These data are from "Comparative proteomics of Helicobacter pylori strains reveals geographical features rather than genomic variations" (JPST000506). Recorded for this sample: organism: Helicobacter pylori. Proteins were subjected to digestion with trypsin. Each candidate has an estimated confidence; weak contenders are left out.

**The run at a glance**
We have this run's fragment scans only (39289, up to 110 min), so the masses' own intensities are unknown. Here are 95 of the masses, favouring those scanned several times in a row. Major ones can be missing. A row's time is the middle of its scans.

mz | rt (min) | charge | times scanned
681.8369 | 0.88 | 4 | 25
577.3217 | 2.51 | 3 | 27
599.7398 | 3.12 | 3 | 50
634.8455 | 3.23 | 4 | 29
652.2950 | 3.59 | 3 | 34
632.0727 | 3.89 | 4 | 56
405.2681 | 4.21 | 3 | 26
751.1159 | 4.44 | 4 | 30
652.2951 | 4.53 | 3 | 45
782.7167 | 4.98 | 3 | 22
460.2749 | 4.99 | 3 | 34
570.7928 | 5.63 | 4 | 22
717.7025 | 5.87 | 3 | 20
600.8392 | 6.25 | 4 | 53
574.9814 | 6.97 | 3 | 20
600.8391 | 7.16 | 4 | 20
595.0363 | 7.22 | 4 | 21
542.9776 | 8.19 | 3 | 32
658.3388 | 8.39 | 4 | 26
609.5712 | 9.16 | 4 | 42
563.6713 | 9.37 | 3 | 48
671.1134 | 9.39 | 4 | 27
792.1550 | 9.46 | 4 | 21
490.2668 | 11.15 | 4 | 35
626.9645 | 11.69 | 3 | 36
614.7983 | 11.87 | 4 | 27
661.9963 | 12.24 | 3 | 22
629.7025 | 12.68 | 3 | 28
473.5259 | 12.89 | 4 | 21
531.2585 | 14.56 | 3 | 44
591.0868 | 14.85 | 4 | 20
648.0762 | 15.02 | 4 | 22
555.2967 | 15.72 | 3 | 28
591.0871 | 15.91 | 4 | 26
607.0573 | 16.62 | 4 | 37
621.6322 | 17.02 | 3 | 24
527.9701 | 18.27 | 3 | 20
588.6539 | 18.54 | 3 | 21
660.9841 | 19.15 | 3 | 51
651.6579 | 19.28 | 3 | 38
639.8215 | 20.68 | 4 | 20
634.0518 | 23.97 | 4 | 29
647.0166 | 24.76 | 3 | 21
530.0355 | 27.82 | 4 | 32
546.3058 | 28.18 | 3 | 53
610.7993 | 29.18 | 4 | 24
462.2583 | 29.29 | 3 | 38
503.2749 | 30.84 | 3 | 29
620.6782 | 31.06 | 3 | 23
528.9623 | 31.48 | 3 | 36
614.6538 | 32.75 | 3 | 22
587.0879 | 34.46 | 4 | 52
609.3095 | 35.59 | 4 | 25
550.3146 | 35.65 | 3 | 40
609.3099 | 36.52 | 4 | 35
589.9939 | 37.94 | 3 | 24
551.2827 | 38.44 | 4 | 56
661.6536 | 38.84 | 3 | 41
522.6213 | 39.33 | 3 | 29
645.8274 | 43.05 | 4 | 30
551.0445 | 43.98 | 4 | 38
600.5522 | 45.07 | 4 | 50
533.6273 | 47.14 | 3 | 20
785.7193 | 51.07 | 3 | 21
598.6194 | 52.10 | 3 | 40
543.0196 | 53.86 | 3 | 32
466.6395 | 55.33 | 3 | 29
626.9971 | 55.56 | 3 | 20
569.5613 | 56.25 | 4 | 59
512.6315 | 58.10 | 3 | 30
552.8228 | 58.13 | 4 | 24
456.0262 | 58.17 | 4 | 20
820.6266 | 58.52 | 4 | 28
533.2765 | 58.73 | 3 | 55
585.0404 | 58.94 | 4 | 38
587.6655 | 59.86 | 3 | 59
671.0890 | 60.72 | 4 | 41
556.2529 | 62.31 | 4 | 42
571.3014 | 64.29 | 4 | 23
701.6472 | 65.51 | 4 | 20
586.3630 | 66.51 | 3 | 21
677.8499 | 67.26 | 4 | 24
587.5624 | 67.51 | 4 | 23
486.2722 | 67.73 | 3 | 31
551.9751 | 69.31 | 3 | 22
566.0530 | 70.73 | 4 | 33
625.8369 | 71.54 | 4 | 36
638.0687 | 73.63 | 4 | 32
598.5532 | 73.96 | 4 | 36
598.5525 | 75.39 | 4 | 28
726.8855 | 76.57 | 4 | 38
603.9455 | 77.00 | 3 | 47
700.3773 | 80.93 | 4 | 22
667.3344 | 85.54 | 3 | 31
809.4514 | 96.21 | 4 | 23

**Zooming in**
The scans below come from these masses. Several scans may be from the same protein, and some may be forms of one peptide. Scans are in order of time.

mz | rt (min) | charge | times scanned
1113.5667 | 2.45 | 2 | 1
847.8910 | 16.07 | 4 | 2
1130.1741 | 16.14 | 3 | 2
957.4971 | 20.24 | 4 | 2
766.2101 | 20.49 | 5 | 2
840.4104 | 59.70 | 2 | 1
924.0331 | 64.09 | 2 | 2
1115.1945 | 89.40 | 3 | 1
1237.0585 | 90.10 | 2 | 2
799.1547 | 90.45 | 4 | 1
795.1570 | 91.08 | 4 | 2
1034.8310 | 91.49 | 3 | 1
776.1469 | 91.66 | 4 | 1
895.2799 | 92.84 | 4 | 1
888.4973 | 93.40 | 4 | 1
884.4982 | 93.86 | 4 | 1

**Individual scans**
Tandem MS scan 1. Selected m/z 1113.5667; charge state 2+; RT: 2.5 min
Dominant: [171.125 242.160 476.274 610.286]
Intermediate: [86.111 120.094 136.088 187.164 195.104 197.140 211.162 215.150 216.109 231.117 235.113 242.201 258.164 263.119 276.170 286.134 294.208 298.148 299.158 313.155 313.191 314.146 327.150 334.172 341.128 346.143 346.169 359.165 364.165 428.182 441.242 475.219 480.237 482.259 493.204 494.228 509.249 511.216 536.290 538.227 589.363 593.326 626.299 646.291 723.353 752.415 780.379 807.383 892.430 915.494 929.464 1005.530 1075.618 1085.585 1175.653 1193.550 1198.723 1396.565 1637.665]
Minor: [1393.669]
Peak labels: b3 at 242.160, y4 at 476.274, y5 at 589.363, y6 at 752.415, y13²⁺ at 780.379, y7 at 915.494, b9 at 929.464, y9 at 1085.585, y10 at 1198.723
Top candidate: AVAIPSQDM[Oxidation]VLGLYYLSLEK (0.90)

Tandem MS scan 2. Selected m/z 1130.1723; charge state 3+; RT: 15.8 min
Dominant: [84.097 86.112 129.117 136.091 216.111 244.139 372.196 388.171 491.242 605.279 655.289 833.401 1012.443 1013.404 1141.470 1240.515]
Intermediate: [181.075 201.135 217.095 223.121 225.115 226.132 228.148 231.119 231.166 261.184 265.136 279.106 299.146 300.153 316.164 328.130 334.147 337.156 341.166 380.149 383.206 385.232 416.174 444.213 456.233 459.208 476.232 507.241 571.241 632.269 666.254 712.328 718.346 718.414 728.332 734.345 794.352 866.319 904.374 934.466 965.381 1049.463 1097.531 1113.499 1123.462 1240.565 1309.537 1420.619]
Peak labels: b5²⁺ at 299.146, y3-H2O at 372.196, y8-NH3²⁺ at 459.208, y4 at 491.242, b9²⁺ at 571.241, y5 at 605.279, b11-H2O²⁺ at 655.289, y6 at 718.346, b12²⁺ at 728.332, b6 at 734.345, y7 at 833.401, y8 at 934.466, b8 at 1012.443, y9 at 1097.531, a9 at 1113.499, b9-H2O at 1123.462, b9 at 1141.470, b10 at 1240.565, b11-H2O at 1309.537
Top candidate: KFAYSHYDEVSQMVIAATSYYTDINTENK (0.90)

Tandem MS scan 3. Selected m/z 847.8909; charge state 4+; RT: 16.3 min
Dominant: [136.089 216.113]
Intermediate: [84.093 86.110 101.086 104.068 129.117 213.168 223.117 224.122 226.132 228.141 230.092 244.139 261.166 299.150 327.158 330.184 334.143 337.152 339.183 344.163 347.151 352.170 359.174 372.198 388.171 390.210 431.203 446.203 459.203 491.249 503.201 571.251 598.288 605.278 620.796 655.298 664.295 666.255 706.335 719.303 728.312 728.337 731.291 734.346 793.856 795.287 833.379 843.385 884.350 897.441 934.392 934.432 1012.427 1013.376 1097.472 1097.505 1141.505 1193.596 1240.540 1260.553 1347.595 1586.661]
The same neutral mass as scan 2, in a different charge state and at about the same time. Recurring here: scan 2's b5²⁺, b6, b8, b9²⁺, b10, b12²⁺, y4 and y5.
Peak labels: y2-NH3 at 244.139, b5²⁺ at 299.150, b3-NH3 at 330.184, b6-NH3²⁺ at 359.174, y3-H2O at 372.198, y3 at 390.210, VSQM internal at 446.203, y8-NH3²⁺ at 459.203, y4 at 491.249, b9²⁺ at 571.251, y5 at 605.278, b10²⁺ at 620.796, b11-H2O²⁺ at 655.298, b11²⁺ at 664.295, b12-H2O²⁺ at 719.303, b12²⁺ at 728.337, b6 at 734.346, b13²⁺ at 793.856, y7 at 833.379, b14²⁺ at 843.385, b7 at 897.441, y8 at 934.432, b8 at 1012.427, y9 at 1097.505, b9 at 1141.505, b10 at 1240.540, y10 at 1260.553, y11 at 1347.595, b13 at 1586.661
Top candidate: KFAYSHYDEVSQMVIAATSYYTDINTENK (0.99)

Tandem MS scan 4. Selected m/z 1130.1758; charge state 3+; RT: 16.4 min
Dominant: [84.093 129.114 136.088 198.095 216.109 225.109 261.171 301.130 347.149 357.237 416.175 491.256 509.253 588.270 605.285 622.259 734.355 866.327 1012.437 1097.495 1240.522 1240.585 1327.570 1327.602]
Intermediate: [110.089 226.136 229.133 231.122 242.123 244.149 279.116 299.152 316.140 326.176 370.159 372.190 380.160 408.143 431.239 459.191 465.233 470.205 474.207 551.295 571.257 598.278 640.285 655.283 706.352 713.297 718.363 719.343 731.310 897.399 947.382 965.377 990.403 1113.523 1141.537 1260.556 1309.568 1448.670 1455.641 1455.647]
Same precursor as scan 2. The peaks in common include scan 2's b5²⁺, b6, b8, b10, y5 and y6.
Peak labels: b5²⁺ at 299.152, y3-H2O at 372.190, YDE internal at 408.143, AYSH internal at 459.191, y4-NH3 at 474.207, y4 at 491.256, b9²⁺ at 571.257, y5-NH3 at 588.270, y5 at 605.285, y10-NH3²⁺ at 622.259, b11-H2O²⁺ at 655.283, y6 at 718.363, b12-H2O²⁺ at 719.343, b6 at 734.355, b7 at 897.399, b8 at 1012.437, y9 at 1097.495, b9 at 1141.537, b10 at 1240.585, y10 at 1260.556, b11-H2O at 1309.568, b23-NH3²⁺ at 1327.570, b11 at 1327.602, y12 at 1448.670, b12 at 1455.647
Top candidate: KFAYSHYDEVSQMVIAATSYYTDINTENK (0.99)

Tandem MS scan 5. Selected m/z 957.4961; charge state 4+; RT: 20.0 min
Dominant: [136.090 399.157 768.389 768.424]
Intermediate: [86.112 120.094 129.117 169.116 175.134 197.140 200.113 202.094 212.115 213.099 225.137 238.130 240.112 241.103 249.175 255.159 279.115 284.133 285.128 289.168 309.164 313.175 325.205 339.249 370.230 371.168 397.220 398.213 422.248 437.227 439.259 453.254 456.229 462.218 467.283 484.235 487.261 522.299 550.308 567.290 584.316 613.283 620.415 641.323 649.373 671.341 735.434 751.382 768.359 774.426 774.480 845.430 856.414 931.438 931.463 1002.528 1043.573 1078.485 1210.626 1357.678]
Peak labels: b4-H2O at 398.213, y4 at 487.261, y5-NH3 at 567.290, y5 at 584.316, y6 at 671.341, y7-NH3 at 751.382, y7 at 768.389, y8 at 931.463
Top candidate: SNTLYAQLQPLKPALDPPNIQVYLAFYPSPSQPR (0.60)

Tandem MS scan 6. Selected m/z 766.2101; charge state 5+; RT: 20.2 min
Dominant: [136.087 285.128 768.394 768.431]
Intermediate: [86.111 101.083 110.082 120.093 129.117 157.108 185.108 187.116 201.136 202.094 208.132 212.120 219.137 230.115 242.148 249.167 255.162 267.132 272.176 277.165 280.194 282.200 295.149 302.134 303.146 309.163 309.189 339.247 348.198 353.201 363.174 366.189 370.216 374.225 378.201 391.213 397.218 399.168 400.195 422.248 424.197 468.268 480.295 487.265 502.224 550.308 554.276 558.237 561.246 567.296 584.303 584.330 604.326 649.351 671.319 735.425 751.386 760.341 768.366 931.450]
Peak labels: y1-H2O at 157.108, y2 at 272.176, b3-H2O at 285.128, TLY internal at 378.201, b4-NH3 at 399.168, y4 at 487.265, b5-H2O at 561.246, y5-NH3 at 567.296, y5 at 584.303, y6 at 671.319, y7-NH3 at 751.386, b7-H2O at 760.341, y7 at 768.394, y8 at 931.450
Top candidate: SNTLYAQLQPLKPALDPPNIQVYLAFYPSPSQPR (0.60)

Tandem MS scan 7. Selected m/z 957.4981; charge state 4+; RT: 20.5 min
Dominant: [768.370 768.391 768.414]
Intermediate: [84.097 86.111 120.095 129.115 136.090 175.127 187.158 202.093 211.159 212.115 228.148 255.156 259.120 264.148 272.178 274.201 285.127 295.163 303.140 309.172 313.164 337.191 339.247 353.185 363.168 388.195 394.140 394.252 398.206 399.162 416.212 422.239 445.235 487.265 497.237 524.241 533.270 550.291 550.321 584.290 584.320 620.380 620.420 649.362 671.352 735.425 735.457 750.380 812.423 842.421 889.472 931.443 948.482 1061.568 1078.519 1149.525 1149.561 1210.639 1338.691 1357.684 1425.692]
Peak labels: imm R at 129.115, y2 at 272.178, b3-H2O at 285.127, b3 at 303.140, YAQ internal at 363.168, b4-H2O at 398.206, b4 at 416.212, PPNI internal at 422.239, y4 at 487.265, PSPSQ internal at 497.237, PPNIQ internal at 550.291, y5 at 584.320, PPNIQV internal at 649.362, y6 at 671.352, y7-H2O at 750.380, y7 at 768.391, y8 at 931.443, y9 at 1078.519, y10 at 1149.561, y12 at 1425.692
Top candidate: SNTLYAQLQPLKPALDPPNIQVYLAFYPSPSQPR (0.90)

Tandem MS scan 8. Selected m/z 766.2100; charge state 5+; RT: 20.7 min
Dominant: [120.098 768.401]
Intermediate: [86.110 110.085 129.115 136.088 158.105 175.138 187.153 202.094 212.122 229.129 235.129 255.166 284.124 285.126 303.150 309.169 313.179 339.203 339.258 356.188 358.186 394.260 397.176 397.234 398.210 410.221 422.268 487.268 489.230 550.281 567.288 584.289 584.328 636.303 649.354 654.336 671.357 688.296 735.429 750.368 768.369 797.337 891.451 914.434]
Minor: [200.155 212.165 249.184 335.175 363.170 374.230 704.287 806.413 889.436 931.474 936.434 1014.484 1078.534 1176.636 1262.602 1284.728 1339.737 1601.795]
The same neutral mass as scan 7, in a different charge state and at about the same time. Shared peaks include that scan's y4, y5, y6, y7 and y9.
Peak labels: imm R at 129.115, y4-H2O²⁺ at 235.129, b3-H2O at 285.126, LQP internal at 339.203, YAQ internal at 363.170, b4-H2O at 398.210, y4 at 487.268, y5-NH3 at 567.288, y5 at 584.328, y6-NH3 at 654.336, y6 at 671.357, y7-H2O at 750.368, y7 at 768.401, b8 at 891.451, y8-NH3 at 914.434, y8 at 931.474, y9 at 1078.534, b24²⁺ at 1339.737
Top candidate: SNTLYAQLQPLKPALDPPNIQVYLAFYPSPSQPR (0.60)

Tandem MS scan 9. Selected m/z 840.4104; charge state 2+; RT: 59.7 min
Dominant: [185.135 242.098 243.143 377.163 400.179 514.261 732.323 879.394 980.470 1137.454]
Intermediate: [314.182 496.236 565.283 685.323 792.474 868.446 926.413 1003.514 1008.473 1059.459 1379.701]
Peak labels: none made
Top candidate: no confident match

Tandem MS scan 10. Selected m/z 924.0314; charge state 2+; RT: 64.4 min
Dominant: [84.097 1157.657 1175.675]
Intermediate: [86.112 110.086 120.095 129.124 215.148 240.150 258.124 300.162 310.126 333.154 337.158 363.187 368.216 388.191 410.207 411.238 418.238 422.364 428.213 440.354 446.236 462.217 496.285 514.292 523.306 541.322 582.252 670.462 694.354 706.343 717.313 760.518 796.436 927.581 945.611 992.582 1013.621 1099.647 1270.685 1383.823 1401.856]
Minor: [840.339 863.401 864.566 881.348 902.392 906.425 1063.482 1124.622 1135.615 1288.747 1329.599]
Peak labels: none made
Top candidate: unidentified

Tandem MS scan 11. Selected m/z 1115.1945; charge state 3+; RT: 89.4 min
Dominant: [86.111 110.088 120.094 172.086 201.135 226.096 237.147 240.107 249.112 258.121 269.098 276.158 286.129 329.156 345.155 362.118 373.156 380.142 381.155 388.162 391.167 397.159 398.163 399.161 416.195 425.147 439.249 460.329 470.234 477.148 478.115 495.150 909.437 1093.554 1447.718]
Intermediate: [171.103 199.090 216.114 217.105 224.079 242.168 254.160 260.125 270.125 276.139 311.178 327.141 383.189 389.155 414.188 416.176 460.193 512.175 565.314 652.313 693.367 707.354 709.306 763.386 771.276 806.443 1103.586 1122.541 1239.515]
Peak labels: none made
Top candidate: no reliable match

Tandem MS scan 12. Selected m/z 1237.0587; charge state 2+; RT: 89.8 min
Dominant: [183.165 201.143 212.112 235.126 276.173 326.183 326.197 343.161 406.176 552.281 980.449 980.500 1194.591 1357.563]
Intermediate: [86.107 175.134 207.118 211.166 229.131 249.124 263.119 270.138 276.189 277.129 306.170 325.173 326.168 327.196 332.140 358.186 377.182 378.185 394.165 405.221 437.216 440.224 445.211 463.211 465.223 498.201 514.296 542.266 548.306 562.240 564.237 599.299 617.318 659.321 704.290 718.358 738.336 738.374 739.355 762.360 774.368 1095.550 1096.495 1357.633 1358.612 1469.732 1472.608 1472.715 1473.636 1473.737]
Peak labels: b2 at 229.131, y2 at 276.173, PLD internal at 326.183, b3 at 343.161, y3 at 405.221, b4 at 440.224, EWF internal at 463.211, y4 at 552.281, y5 at 738.374, y7 at 980.500, y8 at 1095.550, y9 at 1194.591, y10 at 1357.633, y11 at 1472.715, y11 13C at 1473.737
Top candidate: DLNPLDFSVDYVDLEWFETR (0.99)

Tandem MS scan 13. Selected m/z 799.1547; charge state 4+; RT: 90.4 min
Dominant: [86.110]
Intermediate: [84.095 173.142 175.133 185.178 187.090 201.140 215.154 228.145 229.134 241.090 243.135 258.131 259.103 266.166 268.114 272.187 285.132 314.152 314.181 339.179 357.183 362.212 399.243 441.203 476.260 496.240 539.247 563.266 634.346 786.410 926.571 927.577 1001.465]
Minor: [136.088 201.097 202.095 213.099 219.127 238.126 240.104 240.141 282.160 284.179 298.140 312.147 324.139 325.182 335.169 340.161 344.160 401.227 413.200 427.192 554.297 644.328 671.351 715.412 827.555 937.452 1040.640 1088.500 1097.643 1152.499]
Peak labels: y3 at 362.212, y4 at 476.260, y7-CH4SO at 786.410, y18-NH3²⁺ at 1001.465, y10 at 1152.499
Top candidate: SLAEINSTIM[Oxidation]VIVQEINAVSSQM[Oxidation]NLNSQK (0.60)

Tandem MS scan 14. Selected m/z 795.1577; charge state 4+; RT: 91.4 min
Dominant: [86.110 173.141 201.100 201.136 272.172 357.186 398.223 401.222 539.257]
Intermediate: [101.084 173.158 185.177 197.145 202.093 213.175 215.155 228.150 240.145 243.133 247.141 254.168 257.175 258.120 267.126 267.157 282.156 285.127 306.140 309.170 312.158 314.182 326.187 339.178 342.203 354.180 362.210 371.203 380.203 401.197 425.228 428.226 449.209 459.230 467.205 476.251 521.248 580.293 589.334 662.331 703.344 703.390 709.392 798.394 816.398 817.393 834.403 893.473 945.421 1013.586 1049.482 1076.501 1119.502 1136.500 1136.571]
Peak labels: y3 at 362.210, b4 at 401.197, STIM[Oxidation] internal at 449.209, y4-NH3 at 459.230, y4 at 476.251, y5 at 589.334, y6 at 703.390, b8-H2O at 798.394, b8 at 816.398, y7-NH3 at 817.393, y7 at 834.403, y8-NH3 at 945.421, y9 at 1049.482, b10 at 1076.501, y10-NH3 at 1119.502, y10 at 1136.571
Top candidate: SLAEINSTIM[Oxidation]VIVQEINAVSSQMNLNSQK (0.90)

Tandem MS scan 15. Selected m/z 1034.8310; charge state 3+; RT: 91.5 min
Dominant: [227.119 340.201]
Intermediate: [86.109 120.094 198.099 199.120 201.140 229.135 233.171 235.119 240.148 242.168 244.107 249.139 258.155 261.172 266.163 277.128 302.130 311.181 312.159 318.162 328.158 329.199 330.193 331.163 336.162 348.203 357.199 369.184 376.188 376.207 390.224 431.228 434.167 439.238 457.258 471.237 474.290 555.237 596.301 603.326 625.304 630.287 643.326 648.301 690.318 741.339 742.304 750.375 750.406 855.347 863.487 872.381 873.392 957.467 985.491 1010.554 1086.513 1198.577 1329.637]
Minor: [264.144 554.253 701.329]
Peak labels: y4-NH3²⁺ at 229.135, b3-H2O at 311.181, b3-NH3 at 312.159, FEV internal at 376.188, DFNG internal at 434.167, b4-H2O at 439.238, y4 at 474.290, b5-H2O at 554.253, b5-NH3 at 555.237, y5 at 603.326, b6-H2O at 701.329, y6 at 750.406, y7 at 863.487, b8-H2O at 872.381, b8-NH3 at 873.392, b9-H2O at 985.491, y8 at 1010.554, b10-H2O at 1086.513, y11 at 1329.637
Top candidate: QSIQDFNGITPELMAQMTSFIFEVVEK (0.90)

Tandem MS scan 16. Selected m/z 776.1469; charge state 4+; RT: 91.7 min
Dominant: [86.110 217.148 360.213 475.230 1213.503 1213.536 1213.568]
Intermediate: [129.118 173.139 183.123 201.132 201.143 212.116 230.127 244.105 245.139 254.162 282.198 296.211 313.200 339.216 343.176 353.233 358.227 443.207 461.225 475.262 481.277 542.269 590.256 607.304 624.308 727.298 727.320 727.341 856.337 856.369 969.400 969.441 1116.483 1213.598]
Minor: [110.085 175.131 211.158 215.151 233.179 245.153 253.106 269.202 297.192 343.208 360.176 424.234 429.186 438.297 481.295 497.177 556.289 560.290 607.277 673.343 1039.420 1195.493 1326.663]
Peak labels: imm R at 129.118, b2 at 201.132, y3-NH3 at 343.176, y3 at 360.213, y4 at 475.230, b5-H2O at 542.269, b5 at 560.290, y5 at 590.256, y10²⁺ at 607.277, b6 at 673.343, y6 at 727.320, y7 at 856.369, y8 at 969.441, y9 at 1116.483, y10 at 1213.568, y11 at 1326.663
Top candidate: VTLMDLSSSMLVGVAASLIPFLEHDDANR (0.90)

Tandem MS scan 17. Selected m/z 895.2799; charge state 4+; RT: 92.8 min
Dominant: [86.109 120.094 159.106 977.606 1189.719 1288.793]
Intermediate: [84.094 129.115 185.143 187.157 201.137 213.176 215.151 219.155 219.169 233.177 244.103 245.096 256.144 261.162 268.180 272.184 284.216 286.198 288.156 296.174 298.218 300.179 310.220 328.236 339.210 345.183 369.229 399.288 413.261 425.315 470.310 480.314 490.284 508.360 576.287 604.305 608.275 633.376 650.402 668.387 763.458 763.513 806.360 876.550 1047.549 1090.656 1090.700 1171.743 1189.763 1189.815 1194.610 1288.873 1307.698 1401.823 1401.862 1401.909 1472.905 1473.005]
Peak labels: imm R at 129.115, a2 at 219.155, LVVL internal at 425.315, y4-NH3 at 470.310, y8-H2O²⁺ at 480.314, y5-NH3 at 633.376, y5 at 650.402, y6 at 763.458, b7 at 806.360, y7 at 876.550, y8 at 977.606, b9 at 1047.549, y9 at 1090.700, y10-H2O at 1171.743, y10 at 1189.763, b10 at 1194.610, y11 at 1288.873, b11 at 1307.698, y12 at 1401.909
Top candidate: VFNENTTKLFLWILTATIALVVLTLIYAKLR (0.90)

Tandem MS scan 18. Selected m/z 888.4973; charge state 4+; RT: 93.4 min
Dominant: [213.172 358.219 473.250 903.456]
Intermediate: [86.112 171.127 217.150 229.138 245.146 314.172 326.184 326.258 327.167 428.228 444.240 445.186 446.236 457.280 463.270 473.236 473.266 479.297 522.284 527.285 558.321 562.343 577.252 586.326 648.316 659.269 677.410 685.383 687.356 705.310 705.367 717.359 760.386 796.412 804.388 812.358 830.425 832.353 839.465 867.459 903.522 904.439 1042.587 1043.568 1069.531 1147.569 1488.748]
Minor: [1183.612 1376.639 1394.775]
Peak labels: b4 at 444.240, y4-NH3 at 446.236, VPFI internal at 457.280, PFID internal at 473.236, b5-CH4SO at 527.285, PFIDI internal at 586.326, b6 at 705.310, PFIDIM internal at 717.359, y7 at 796.412, b7 at 804.388, b8-CH4SO at 839.465, y8 at 867.459, b8 at 903.456, y10 at 1069.531, b10 at 1147.569, y13 at 1394.775, b13 at 1488.748
Top candidate: KVESM[Oxidation]NVVPFIDIMLVLLVIVLTTASFVQTSK (0.90)

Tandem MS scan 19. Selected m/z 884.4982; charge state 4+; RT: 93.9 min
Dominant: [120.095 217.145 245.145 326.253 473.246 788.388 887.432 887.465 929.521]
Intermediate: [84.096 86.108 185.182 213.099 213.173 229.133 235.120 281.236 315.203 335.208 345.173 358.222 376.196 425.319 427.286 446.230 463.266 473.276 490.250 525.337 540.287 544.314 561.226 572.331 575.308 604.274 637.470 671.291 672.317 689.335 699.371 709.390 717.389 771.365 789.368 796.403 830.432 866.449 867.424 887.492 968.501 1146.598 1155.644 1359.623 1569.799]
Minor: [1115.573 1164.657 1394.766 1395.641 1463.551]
Relative to scan 18, this peptide measures about 16.00 Da lighter. Recurring here: that scan's y7 and y13. Moved by the same mass: scan 18's b7 to 788.388, b8 to 887.465.
Peak labels: b6²⁺ at 345.173, VLLV internal at 425.319, IVLT internal at 427.286, y4-NH3 at 446.230, y4 at 463.266, PFID internal at 473.246, y5-H2O at 544.314, b5 at 575.308, b6-NH3 at 672.317, b6 at 689.335, y6 at 709.390, b7-NH3 at 771.365, b7 at 788.388, y7 at 796.403, y8 at 867.424, b8 at 887.465, y9 at 968.501, y11-H2O at 1164.657, y13 at 1394.766
Top candidate: KVESMNVVPFIDIMLVLLVIVLTTASFVQTSK (0.90)

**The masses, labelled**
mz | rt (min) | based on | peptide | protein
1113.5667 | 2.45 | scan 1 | AVAIPSQDM[Oxidation]VLGLYYLSLEK | rpoBC
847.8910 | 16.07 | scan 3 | KFAYSHYDEVSQMVIAATSYYTDINTENK | tlpB
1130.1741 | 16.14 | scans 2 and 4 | KFAYSHYDEVSQMVIAATSYYTDINTENK | tlpB
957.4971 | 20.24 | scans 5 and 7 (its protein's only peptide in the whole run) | SNTLYAQLQPLKPALDPPNIQVYLAFYPSPSQPR | a variant or close relative of Uncharacterized protein (A0AAE7PL78) (rests on one peptide)
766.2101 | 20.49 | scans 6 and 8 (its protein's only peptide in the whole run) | SNTLYAQLQPLKPALDPPNIQVYLAFYPSPSQPR (uncertain) | a variant or close relative of Uncharacterized protein (A0AAE7PL78), if the peptide is right (rests on one peptide)
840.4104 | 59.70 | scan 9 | no label | -
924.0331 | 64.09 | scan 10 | no label | -
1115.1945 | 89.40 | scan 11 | no label | -
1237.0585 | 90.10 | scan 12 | DLNPLDFSVDYVDLEWFETR | ureE
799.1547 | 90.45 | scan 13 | SLAEINSTIM[Oxidation]VIVQEINAVSSQM[Oxidation]NLNSQK (uncertain) | tlpB, if the peptide is right
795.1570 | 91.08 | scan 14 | SLAEINSTIM[Oxidation]VIVQEINAVSSQMNLNSQK | tlpB
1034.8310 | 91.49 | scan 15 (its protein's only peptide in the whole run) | QSIQDFNGITPELMAQMTSFIFEVVEK | HP_0404 (rests on one peptide)
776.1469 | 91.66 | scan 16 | VTLMDLSSSMLVGVAASLIPFLEHDDANR | rpoBC
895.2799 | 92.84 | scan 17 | VFNENTTKLFLWILTATIALVVLTLIYAKLR | tlpB
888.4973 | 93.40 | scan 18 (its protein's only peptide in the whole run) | KVESM[Oxidation]NVVPFIDIMLVLLVIVLTTASFVQTSK | Biopolymer transporter ExbD (A0A0K9MPI7) (rests on one peptide)
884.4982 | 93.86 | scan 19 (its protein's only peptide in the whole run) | KVESMNVVPFIDIMLVLLVIVLTTASFVQTSK | Biopolymer transporter ExbD (A0A0K9MPI7) (rests on one peptide)

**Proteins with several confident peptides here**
- Scans 1 and 16: 2 peptides of Bifunctional DNA-directed RNA polymerase subunit beta-beta' (rpoBC, O25806). These scans cover residues 664-692 and 1887-1906 of its 2890 residues.
- Scans 2, 3, 4, 14 and 17: 3 peptides of Methyl-accepting chemotaxis protein TlpB (tlpB, A0AAE7AND4). These scans cover residues 167-195, 204-234 and 447-475 of its 565 residues. Scan 13 may belong here too.